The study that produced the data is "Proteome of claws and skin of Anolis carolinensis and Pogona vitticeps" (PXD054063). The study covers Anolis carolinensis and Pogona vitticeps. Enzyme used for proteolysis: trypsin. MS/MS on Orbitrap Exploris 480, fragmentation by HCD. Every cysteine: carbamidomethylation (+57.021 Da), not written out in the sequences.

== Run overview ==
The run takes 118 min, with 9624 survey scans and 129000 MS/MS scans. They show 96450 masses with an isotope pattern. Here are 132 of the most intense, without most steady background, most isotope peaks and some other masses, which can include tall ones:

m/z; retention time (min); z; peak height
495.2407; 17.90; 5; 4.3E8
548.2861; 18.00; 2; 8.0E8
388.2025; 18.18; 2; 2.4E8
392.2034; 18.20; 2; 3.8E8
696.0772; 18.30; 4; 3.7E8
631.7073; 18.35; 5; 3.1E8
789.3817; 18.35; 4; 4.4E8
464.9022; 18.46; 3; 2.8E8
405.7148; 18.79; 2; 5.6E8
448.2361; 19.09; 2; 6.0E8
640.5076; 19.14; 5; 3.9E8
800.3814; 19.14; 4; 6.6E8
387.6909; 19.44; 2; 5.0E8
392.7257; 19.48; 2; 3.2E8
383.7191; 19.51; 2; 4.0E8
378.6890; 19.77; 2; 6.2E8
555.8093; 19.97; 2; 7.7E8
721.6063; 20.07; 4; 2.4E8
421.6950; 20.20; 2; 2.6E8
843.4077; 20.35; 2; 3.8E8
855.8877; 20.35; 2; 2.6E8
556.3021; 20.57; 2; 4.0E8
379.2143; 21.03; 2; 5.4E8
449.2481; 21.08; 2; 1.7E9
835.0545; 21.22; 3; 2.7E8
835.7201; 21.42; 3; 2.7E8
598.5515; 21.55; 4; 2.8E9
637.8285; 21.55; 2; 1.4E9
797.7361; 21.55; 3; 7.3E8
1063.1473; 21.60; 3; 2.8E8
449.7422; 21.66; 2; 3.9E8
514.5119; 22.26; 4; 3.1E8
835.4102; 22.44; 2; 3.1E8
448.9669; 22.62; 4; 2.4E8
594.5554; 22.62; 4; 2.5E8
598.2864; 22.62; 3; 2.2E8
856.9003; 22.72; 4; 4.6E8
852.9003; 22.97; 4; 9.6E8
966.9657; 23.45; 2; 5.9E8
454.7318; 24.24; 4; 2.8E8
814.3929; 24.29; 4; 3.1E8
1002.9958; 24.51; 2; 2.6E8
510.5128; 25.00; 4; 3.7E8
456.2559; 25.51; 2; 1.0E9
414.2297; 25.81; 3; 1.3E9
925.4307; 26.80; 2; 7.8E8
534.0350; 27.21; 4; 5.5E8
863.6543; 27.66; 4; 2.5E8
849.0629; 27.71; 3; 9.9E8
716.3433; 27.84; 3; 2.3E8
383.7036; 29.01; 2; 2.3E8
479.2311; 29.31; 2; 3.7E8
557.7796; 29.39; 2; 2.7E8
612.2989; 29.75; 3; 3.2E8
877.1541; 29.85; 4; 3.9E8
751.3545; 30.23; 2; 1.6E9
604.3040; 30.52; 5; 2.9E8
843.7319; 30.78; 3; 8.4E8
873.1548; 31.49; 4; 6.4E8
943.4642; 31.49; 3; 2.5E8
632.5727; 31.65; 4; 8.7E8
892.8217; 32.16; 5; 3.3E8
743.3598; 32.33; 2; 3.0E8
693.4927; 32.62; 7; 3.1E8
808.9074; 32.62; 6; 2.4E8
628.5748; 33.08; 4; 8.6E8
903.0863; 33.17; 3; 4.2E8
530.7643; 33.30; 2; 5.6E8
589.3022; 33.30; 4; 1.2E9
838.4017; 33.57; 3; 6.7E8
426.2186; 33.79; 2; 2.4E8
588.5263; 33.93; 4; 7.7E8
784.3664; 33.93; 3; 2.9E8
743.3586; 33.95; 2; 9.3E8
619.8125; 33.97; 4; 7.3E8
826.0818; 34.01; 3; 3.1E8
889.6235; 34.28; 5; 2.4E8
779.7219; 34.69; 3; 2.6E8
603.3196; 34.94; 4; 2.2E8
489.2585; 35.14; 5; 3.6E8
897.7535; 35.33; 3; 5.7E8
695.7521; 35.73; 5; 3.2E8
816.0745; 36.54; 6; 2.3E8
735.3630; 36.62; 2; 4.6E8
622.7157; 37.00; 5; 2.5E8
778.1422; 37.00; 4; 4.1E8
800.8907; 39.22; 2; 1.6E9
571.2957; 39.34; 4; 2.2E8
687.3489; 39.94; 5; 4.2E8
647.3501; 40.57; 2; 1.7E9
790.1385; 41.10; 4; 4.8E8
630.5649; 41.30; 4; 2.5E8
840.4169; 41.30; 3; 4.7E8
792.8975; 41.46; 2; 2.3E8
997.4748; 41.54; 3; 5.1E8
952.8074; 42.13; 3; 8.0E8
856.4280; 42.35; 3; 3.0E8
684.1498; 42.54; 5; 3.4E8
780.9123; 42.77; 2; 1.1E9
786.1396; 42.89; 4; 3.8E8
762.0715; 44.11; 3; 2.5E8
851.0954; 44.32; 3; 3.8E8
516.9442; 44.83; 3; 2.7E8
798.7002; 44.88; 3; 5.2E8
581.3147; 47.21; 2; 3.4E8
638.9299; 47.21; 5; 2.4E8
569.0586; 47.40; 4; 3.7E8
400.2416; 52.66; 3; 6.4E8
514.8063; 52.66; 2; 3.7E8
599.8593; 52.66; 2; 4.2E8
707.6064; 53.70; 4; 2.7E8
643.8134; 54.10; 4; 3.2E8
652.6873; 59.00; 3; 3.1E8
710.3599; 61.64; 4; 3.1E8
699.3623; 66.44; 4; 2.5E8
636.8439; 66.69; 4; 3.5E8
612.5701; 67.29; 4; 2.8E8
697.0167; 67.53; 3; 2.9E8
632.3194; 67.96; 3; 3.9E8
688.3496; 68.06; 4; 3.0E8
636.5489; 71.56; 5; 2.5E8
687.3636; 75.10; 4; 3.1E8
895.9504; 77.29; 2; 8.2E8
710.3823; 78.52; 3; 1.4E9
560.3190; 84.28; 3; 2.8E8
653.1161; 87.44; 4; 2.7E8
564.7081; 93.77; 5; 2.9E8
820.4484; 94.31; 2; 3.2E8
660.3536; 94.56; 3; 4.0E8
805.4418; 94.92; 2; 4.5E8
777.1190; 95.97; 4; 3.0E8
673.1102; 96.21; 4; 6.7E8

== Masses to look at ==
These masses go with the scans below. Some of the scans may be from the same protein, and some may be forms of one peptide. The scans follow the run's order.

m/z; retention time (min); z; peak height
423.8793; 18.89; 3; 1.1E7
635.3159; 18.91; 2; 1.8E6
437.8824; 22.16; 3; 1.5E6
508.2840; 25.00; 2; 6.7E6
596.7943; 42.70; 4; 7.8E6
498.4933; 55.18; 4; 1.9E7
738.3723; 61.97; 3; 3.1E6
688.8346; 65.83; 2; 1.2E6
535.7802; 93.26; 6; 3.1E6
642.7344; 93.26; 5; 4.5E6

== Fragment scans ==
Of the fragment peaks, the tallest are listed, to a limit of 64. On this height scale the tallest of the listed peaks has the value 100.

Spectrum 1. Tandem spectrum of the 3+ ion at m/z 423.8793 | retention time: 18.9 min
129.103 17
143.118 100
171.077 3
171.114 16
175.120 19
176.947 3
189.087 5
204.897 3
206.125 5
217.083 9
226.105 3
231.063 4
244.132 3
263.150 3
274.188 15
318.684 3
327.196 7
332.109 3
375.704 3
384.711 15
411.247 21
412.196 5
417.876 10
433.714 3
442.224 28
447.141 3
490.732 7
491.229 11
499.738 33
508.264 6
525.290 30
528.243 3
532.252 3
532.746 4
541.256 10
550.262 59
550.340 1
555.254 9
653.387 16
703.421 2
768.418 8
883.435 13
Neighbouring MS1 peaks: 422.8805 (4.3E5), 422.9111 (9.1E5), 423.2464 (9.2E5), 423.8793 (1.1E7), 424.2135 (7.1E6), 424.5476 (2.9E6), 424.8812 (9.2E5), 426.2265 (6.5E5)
Sequence: GLTDDDKNHVR
Estimated confidence: firm
Competing matches: -
Protein: Hemoglobin subunit alpha-1-like (LOC110089136, A0ABM5F137) (or a close relative)
Identified fragments: 143.118 is a_2, 171.114 is b_2, 175.120 is y_1, 189.087 is internal-TD-CO, 206.125 is y_3++, 217.083 is internal-TD, 231.063 is internal-DD, 244.132 is internal-DK, 263.150 is y_4++, 274.188 is y_2, 318.684 is y_5-NH3++, 327.196 is y_5++, 332.109 is internal-TDD, 375.704 is y_6-H2O++, 384.711 is y_6++, 411.247 is y_3, 417.876 is p-H2O+++, 433.714 is y_7-NH3++, 442.224 is y_7++, 447.141 is internal-TDDD, 490.732 is y_8-H2O++, 491.229 is y_8-NH3++, 499.738 is y_8++, 508.264 is y_4-NH3, 525.290 is y_4, 541.256 is y_9-H2O++, 550.262 is y_9++, 653.387 is y_5, 768.418 is y_6, 883.435 is y_7

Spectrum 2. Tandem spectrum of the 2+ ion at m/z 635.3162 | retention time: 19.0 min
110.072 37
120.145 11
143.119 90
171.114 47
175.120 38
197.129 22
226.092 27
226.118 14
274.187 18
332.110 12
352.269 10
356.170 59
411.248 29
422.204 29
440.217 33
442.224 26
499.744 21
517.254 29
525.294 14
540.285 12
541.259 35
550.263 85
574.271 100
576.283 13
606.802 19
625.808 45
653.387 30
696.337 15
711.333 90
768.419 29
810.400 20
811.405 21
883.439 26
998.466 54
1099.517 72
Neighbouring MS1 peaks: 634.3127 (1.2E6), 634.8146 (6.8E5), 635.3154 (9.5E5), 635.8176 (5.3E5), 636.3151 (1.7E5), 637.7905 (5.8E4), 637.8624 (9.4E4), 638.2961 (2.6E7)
The same neutral mass as scan 1, in a different charge state and at about the same time. The peaks in common include that scan's y_3, y_4, y_5, y_6, y_7, y_7++, y_8++ and y_9++.
Sequence: GLTDDDKNHVR
Estimated confidence: firm
Competing matches: -
Protein: Hemoglobin subunit alpha-1-like (LOC110089136, A0ABM5F137) (or a close relative)
Identified fragments: 110.072 is imm. H, 143.119 is a_2, 171.114 is b_2, 175.120 is y_1, 274.187 is y_2, 332.110 is internal-TDD, 411.248 is y_3, 442.224 is y_7++, 499.744 is y_8++, 525.294 is y_4, 541.259 is y_9-H2O++, 550.263 is y_9++, 606.802 is y_10++, 653.387 is y_5, 768.419 is y_6, 883.439 is y_7, 998.466 is y_8, 1099.517 is y_9

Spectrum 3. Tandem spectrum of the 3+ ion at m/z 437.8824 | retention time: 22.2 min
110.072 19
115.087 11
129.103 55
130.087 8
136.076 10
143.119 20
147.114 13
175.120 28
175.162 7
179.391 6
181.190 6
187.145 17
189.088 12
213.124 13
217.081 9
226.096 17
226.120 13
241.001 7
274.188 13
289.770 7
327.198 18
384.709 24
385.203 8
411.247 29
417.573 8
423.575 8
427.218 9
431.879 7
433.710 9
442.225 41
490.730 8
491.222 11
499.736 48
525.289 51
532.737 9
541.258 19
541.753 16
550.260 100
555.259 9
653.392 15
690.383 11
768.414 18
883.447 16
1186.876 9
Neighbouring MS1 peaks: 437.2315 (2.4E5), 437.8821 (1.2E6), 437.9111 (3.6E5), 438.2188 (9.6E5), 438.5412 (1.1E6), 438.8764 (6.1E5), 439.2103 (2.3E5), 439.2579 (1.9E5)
Compared with scan 2, the neutral mass is about 42.01 Da heavier. Recurring here: scan 2's y_3, y_4, y_5, y_6, y_7, y_7++, y_8++ and y_9++. Moved by the same mass: that scan's b_2 to 213.124.
Sequence: [+42.0106]-GLTDDDKNHVR
Estimated confidence: firm
Competing matches: -
Protein: Hemoglobin subunit alpha-1-like (LOC110089136, A0ABM5F137) (or a close relative)
Identified fragments: 110.072 is imm. H, 175.120 is y_1, 189.088 is internal-TD-CO, 213.124 is b_2, 217.081 is internal-TD, 274.188 is y_2, 327.198 is y_5++, 384.709 is y_6++, 411.247 is y_3, 431.879 is p-H2O+++, 433.710 is y_7-NH3++, 442.225 is y_7++, 490.730 is y_8-H2O++, 491.222 is y_8-NH3++, 499.736 is y_8++, 525.289 is y_4, 541.258 is y_9-H2O++, 541.753 is y_9-NH3++, 550.260 is y_9++, 653.392 is y_5, 768.414 is y_6, 883.447 is y_7

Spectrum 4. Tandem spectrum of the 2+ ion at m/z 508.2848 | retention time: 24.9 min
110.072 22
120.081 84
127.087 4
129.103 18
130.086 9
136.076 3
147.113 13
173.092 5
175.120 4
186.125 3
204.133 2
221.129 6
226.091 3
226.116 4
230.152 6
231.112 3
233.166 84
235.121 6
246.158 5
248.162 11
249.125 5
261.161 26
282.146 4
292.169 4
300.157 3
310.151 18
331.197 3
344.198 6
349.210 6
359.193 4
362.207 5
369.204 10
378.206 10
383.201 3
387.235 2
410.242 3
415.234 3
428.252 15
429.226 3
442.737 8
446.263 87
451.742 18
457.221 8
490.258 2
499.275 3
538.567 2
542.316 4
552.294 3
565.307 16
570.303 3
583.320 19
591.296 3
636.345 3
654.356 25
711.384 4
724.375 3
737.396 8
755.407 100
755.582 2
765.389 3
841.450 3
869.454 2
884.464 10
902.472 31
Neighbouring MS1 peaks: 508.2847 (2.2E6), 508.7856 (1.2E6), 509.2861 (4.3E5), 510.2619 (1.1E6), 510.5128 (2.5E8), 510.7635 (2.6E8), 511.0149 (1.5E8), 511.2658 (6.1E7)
Sequence: LFTAHPTTK
Estimated confidence: firm
Competing matches: -
Protein: Hemoglobin subunit alpha-1-like (LOC110089136, A0ABM5F137) (or a close relative)
Identified fragments: 110.072 is imm. H, 120.081 is imm. F, 129.103 is y_1-H2O, 130.086 is y_1-NH3, 147.113 is y_1, 173.092 is internal-TA, 221.129 is internal-FT-CO, 230.152 is y_2-H2O, 231.112 is internal-FT-H2O, 233.166 is a_2, 235.121 is internal-HP, 248.162 is y_2, 249.125 is internal-FT, 261.161 is b_2, 282.146 is internal-PTT-H2O, 292.169 is y_5++, 300.157 is internal-PTT, 310.151 is internal-TAH, 331.197 is y_3-H2O, 344.198 is b_3-H2O, 349.210 is y_3, 362.207 is b_3, 369.204 is y_7-H2O++, 378.206 is y_7++, 415.234 is b_4-H2O, 428.252 is y_4-H2O, 442.737 is y_8-H2O++, 446.263 is y_4, 451.742 is y_8++, 457.221 is internal-FTAH, 499.275 is p-H2O++, 552.294 is b_5-H2O, 565.307 is y_5-H2O, 570.303 is b_5, 583.320 is y_5, 636.345 is y_6-H2O, 654.356 is y_6, 737.396 is y_7-H2O, 755.407 is y_7, 869.454 is b_8, 884.464 is y_8-H2O, 902.472 is y_8

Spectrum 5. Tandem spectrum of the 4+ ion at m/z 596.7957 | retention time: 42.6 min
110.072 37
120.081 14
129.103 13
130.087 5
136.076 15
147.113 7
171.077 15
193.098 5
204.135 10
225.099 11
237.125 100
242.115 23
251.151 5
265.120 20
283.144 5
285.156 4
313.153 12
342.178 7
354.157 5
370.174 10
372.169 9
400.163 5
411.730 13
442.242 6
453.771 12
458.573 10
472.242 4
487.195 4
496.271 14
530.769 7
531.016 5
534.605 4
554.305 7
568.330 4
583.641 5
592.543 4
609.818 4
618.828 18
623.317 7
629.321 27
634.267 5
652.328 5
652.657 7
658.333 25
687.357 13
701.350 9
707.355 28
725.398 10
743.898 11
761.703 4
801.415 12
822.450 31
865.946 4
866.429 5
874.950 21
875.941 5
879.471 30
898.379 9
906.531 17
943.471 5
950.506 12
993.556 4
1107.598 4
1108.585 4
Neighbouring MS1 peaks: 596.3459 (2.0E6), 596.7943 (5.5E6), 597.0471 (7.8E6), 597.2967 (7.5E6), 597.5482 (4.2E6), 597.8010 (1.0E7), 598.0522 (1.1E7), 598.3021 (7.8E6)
Sequence: TYFSHFDLHENSPQIRAHGK
Estimated confidence: firm
Competing matches: -
Protein: Hemoglobin subunit alpha-1-like (LOC110089136, A0ABM5F137) (or a close relative)
Identified fragments: 110.072 is imm. H, 120.081 is imm. F, 129.103 is y_1-H2O, 130.087 is y_1-NH3, 136.076 is imm. Y, 147.113 is y_1, 204.135 is y_2, 225.099 is internal-SH, 237.125 is a_2, 251.151 is internal-LH, 265.120 is b_2, 313.153 is internal-SPQ, 354.157 is internal-FSH-H2O, 372.169 is internal-FSH, 400.163 is internal-HFD, 453.771 is y_8++, 458.573 is y_12+++, 487.195 is internal-SHFD, 496.271 is y_13+++, 530.769 is y_18++++, 531.016 is y_18++++ 13C, 534.605 is y_14+++, 554.305 is y_10++, 568.330 is y_5, 583.641 is y_15+++, 592.543 is p-NH3++++, 609.818 is y_11-H2O++, 618.828 is y_11++, 629.321 is y_16+++, 658.333 is y_17+++, 687.357 is y_12++, 707.355 is y_18+++, 743.898 is y_13++, 761.703 is y_19+++, 801.415 is y_14++, 865.946 is y_15-H2O++, 866.429 is y_15-NH3++, 874.950 is y_15++, 898.379 is b_7, 906.531 is y_8, 943.471 is y_16++, 993.556 is y_9, 1107.598 is y_10

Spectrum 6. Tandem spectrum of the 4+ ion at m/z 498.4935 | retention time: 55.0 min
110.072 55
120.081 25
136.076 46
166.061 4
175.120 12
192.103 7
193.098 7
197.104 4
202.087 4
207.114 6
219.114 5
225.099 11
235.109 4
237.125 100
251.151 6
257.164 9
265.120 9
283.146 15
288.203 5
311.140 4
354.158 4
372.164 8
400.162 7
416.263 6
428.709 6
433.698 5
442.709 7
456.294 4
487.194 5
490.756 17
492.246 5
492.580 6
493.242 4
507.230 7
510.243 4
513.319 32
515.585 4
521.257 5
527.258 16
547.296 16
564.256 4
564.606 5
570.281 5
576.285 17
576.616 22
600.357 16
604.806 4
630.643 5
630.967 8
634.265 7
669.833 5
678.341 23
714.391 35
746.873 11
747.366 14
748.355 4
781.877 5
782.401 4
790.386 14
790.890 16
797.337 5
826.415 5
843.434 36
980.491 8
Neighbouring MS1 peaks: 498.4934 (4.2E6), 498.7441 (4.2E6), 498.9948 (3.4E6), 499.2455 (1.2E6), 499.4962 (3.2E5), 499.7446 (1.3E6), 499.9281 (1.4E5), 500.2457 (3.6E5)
Against scan 5, the neutral mass is about 393.21 Da lighter. Shared peaks include scan 5's b_2. Moved by the same mass, divided by the ion's charge: that scan's y_5 to 175.120 (y_1 here), y_8 to 513.319 (y_4 here), y_8++ to 257.164 (y_4++ here), y_9 to 600.357 (y_5 here), y_10 to 714.391 (y_6 here).
Sequence: TYFSHFDLHENSPQIR
Estimated confidence: firm
Competing matches: -
Protein: Hemoglobin subunit alpha-1-like (LOC110089136, A0ABM5F137) (or a close relative)
Identified fragments: 110.072 is imm. H, 120.081 is imm. F, 136.076 is imm. Y, 175.120 is y_1, 197.104 is internal-SH-CO, 207.114 is internal-FS-CO, 225.099 is internal-SH, 235.109 is internal-FS, 237.125 is a_2, 251.151 is internal-LH, 257.164 is y_4++, 265.120 is b_2, 283.146 is internal-YF-CO, 288.203 is y_2, 311.140 is internal-YF, 400.162 is internal-HFD, 416.263 is y_3, 487.194 is internal-SHFD, 490.756 is y_8++, 513.319 is y_4, 527.258 is y_13+++, 547.296 is y_9++, 576.285 is y_14+++, 576.616 is y_14+++ 13C, 600.357 is y_5, 604.806 is y_10++, 630.643 is y_15+++, 669.833 is y_11-NH3++, 678.341 is y_11++, 714.391 is y_6, 746.873 is y_12++, 781.877 is y_13-NH3++, 790.386 is y_13++, 790.890 is y_13++ 13C, 826.415 is y_7-NH3, 843.434 is y_7, 980.491 is y_8

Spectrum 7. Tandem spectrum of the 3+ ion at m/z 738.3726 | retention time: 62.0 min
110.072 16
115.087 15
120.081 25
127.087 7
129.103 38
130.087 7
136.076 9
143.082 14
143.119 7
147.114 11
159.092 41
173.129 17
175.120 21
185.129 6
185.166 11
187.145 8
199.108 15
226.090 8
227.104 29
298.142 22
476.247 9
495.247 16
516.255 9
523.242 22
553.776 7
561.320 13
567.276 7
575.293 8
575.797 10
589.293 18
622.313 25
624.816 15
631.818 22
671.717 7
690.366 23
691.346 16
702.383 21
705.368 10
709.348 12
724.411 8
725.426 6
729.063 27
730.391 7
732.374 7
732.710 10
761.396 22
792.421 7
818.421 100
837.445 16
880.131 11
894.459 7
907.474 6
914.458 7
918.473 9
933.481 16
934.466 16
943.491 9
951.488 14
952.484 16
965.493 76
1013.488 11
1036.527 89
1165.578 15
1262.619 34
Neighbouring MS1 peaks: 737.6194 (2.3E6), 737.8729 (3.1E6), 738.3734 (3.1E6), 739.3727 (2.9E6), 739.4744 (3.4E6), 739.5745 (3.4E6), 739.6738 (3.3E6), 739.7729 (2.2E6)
Sequence: AAWGHVSKNPEAFGAECLIR
Estimated confidence: firm
Competing matches: -
Protein: Hemoglobin subunit alpha-1-like (LOC110089136, A0ABM5F137) (or a close relative)
Identified fragments: 110.072 is imm. H, 115.087 is a_2, 120.081 is imm. F, 143.082 is b_2, 159.092 is imm. W, 175.120 is y_1, 199.108 is internal-PE-CO, 227.104 is internal-PE, 298.142 is internal-PEA, 476.247 is b_9++, 495.247 is a_5, 516.255 is b_10-NH3++, 523.242 is b_5, 561.320 is y_4, 589.293 is b_11++, 622.313 is b_6, 624.816 is b_12++, 631.818 is y_11++, 690.366 is y_5, 691.346 is b_7-H2O, 709.348 is b_7, 732.374 is p-H2O+++, 732.710 is p-NH3+++, 761.396 is y_6, 818.421 is y_7, 837.445 is b_8, 914.458 is y_16++, 933.481 is b_9-H2O, 934.466 is b_9-NH3, 951.488 is b_9, 952.484 is b_9 13C, 965.493 is y_8, 1036.527 is y_9, 1165.578 is y_10, 1262.619 is y_11

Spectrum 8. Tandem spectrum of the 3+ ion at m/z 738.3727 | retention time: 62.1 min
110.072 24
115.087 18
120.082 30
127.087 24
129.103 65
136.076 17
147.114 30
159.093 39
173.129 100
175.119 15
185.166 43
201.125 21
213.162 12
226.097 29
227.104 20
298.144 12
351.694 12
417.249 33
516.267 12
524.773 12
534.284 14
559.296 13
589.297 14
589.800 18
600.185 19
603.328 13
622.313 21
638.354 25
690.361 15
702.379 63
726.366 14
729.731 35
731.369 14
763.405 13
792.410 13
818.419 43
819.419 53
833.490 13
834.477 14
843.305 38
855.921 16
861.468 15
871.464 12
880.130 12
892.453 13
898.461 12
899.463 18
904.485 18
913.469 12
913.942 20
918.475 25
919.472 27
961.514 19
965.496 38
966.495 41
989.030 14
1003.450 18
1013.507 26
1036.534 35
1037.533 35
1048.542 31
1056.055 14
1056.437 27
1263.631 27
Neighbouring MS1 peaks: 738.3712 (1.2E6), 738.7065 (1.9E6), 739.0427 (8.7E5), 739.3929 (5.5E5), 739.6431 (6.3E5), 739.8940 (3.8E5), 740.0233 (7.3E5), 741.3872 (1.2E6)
Same precursor as scan 7 and at about the same time. The peaks in common include that scan's b_6, b_11++, y_1, y_5, y_7, y_8 and y_9.
Sequence: AAWGHVSKNPEAFGAECLIR
Estimated confidence: good
Competing matches: -
Protein: Hemoglobin subunit alpha-1-like (LOC110089136, A0ABM5F137) (or a close relative)
Identified fragments: 110.072 is imm. H, 115.087 is a_2, 120.082 is imm. F, 159.093 is imm. W, 175.119 is y_1, 298.144 is internal-PEA, 516.267 is b_10-NH3++, 524.773 is b_10++, 589.297 is b_11++, 589.800 is b_11++ 13C, 622.313 is b_6, 690.361 is y_5, 818.419 is y_7, 819.419 is b_8-H2O, 965.496 is y_8, 966.495 is y_8 13C, 1036.534 is y_9, 1037.533 is y_9 13C, 1048.542 is b_10

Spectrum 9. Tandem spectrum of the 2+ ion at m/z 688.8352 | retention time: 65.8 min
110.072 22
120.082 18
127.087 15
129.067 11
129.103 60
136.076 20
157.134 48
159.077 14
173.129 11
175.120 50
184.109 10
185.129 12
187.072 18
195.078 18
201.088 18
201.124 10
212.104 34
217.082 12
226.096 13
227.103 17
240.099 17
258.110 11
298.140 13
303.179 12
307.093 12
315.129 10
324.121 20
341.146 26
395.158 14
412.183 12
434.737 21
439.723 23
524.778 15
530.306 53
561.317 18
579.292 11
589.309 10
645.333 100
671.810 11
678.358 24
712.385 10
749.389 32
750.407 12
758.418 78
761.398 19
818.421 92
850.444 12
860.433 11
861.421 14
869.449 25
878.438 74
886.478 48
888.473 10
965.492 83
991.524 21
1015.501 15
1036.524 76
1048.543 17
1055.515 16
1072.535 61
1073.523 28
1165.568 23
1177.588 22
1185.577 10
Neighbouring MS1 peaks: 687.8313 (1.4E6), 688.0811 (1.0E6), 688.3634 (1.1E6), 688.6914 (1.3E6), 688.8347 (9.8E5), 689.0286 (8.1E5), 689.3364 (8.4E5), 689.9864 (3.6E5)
Relative to scan 7, the neutral mass is about 836.44 Da lighter. The peaks in common include scan 7's y_1, y_4, y_6, y_7, y_8, y_9 and y_10.
Sequence: NPEAFGAECLIR
Estimated confidence: firm
Competing matches: -
Protein: Hemoglobin subunit alpha-1-like (LOC110089136, A0ABM5F137) (or a close relative)
Identified fragments: 120.082 is imm. F, 175.120 is y_1, 184.109 is a_2, 195.078 is b_2-NH3, 212.104 is b_2, 240.099 is internal-GAE-H2O, 258.110 is internal-GAE, 298.140 is internal-PEA, 324.121 is b_3-NH3, 341.146 is b_3, 395.158 is b_4-NH3, 412.183 is b_4, 561.317 is y_4, 761.398 is y_6, 818.421 is y_7, 965.492 is y_8, 1036.524 is y_9, 1165.568 is y_10

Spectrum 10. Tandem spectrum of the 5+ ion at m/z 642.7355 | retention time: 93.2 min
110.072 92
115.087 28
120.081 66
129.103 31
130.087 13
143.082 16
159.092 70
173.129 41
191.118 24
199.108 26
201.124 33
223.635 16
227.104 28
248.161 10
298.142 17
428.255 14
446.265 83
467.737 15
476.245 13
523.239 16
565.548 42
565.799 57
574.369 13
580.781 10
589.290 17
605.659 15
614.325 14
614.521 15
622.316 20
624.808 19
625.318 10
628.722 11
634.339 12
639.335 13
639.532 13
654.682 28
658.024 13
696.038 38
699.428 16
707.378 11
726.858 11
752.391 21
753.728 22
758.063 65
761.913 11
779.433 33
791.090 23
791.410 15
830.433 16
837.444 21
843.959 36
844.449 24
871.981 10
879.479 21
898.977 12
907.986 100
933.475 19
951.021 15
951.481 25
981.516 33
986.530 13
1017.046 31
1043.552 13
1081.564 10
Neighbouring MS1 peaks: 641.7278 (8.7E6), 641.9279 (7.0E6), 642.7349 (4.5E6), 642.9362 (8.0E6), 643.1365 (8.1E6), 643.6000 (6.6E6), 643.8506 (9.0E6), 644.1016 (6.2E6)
Relative to scan 7, this peptide measures about 996.55 Da heavier. The peaks in common include scan 7's b_2, b_5, b_6, b_8, b_9, b_9++, b_11++ and b_12++.
Sequence: AAWGHVSKNPEAFGAECLIRLFTAHPTTK
Estimated confidence: firm
Competing matches: -
Protein: Hemoglobin subunit alpha-1-like (LOC110089136, A0ABM5F137) (or a close relative)
Identified fragments: 110.072 is imm. H, 115.087 is a_2, 120.081 is imm. F, 129.103 is y_1-H2O, 130.087 is y_1-NH3, 143.082 is b_2, 159.092 is imm. W, 199.108 is internal-PT, 223.635 is y_4++, 227.104 is internal-PE, 248.161 is y_2, 298.142 is internal-PEA, 428.255 is y_4-H2O, 446.265 is y_4, 467.737 is b_9-NH3++, 476.245 is b_9++, 523.239 is b_5, 580.781 is b_11-NH3++, 589.290 is b_11++, 605.659 is y_16+++, 622.316 is b_6, 624.808 is b_12++, 639.335 is p-NH3^5, 639.532 is p-NH3^5 13C, 654.682 is y_17+++, 699.428 is y_12++, 726.858 is b_14++, 753.728 is y_20+++, 779.433 is y_13++, 837.444 is b_8, 843.959 is y_14++, 879.479 is y_15++, 898.977 is y_16-H2O++, 907.986 is y_16++, 933.475 is b_9-H2O, 951.481 is b_9, 981.516 is y_17++, 1017.046 is y_18++, 1081.564 is y_19++

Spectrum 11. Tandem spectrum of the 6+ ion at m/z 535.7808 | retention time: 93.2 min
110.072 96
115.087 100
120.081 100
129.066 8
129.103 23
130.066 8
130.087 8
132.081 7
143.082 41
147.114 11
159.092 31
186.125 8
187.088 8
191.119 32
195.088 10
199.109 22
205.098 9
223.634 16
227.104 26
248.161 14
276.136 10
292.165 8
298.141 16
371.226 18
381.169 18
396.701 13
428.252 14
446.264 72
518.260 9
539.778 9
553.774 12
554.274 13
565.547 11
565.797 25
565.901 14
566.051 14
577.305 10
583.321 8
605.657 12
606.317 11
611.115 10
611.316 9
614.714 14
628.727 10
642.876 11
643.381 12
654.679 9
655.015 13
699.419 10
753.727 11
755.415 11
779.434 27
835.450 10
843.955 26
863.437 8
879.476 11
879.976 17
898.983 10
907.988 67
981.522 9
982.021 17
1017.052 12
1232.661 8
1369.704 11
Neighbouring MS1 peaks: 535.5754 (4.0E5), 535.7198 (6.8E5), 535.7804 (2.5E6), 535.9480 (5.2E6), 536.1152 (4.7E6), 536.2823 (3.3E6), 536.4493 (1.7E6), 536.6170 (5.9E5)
The same neutral mass as scan 10, in a different charge state and at about the same time. Shared peaks include that scan's y_14++, y_15++, y_16++, y_16+++, y_17++, y_17+++, y_18++ and y_20+++.
Sequence: AAWGHVSKNPEAFGAECLIRLFTAHPTTK
Estimated confidence: firm
Competing matches: -
Protein: Hemoglobin subunit alpha-1-like (LOC110089136, A0ABM5F137) (or a close relative)
Identified fragments: 110.072 is imm. H, 115.087 is a_2, 120.081 is imm. F, 129.066 is internal-GA, 129.103 is y_1-H2O, 130.087 is y_1-NH3, 143.082 is b_2, 147.114 is y_1, 159.092 is imm. W, 195.088 is internal-GH, 199.109 is internal-PT, 205.098 is internal-FG, 223.634 is y_4++, 227.104 is internal-PE, 248.161 is y_2, 276.136 is internal-AFG, 292.165 is y_5++, 298.141 is internal-PEA, 381.169 is internal-WGH, 428.252 is y_4-H2O, 446.264 is y_4, 583.321 is y_5, 605.657 is y_16+++, 642.876 is y_11++, 643.381 is y_11++ 13C, 654.679 is y_17+++, 655.015 is y_17+++ 13C, 699.419 is y_12++, 753.727 is y_20+++, 755.415 is y_7, 779.434 is y_13++, 835.450 is y_14-NH3++, 843.955 is y_14++, 879.476 is y_15++, 879.976 is y_15++ 13C, 898.983 is y_16-H2O++, 907.988 is y_16++, 981.522 is y_17++, 982.021 is y_17++ 13C, 1017.052 is y_18++

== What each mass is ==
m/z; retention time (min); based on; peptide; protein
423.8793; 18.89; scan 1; GLTDDDKNHVR; Hemoglobin subunit alpha-1-like (A0ABM5F137) (or a close relative)
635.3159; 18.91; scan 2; GLTDDDKNHVR; Hemoglobin subunit alpha-1-like (A0ABM5F137) (or a close relative)
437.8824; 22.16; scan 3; [+42.0106]-GLTDDDKNHVR; Hemoglobin subunit alpha-1-like (A0ABM5F137) (or a close relative)
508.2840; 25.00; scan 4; LFTAHPTTK; Hemoglobin subunit alpha-1-like (A0ABM5F137) (or a close relative)
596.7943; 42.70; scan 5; TYFSHFDLHENSPQIRAHGK; Hemoglobin subunit alpha-1-like (A0ABM5F137) (or a close relative)
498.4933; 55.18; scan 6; TYFSHFDLHENSPQIR; Hemoglobin subunit alpha-1-like (A0ABM5F137) (or a close relative)
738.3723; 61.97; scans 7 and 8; AAWGHVSKNPEAFGAECLIR; Hemoglobin subunit alpha-1-like (A0ABM5F137) (or a close relative)
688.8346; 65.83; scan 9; NPEAFGAECLIR; Hemoglobin subunit alpha-1-like (A0ABM5F137) (or a close relative)
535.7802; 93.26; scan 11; AAWGHVSKNPEAFGAECLIRLFTAHPTTK; Hemoglobin subunit alpha-1-like (A0ABM5F137) (or a close relative)
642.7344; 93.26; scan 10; AAWGHVSKNPEAFGAECLIRLFTAHPTTK; Hemoglobin subunit alpha-1-like (A0ABM5F137) (or a close relative)

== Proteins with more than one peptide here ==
- Scans 1, 2, 3, 4, 5, 6, 7, 8, 9, 10 and 11: 7 peptides of Hemoglobin subunit alpha-1-like (LOC110089136, A0ABM5F137). These scans cover residues 2-61 of its 142 residues.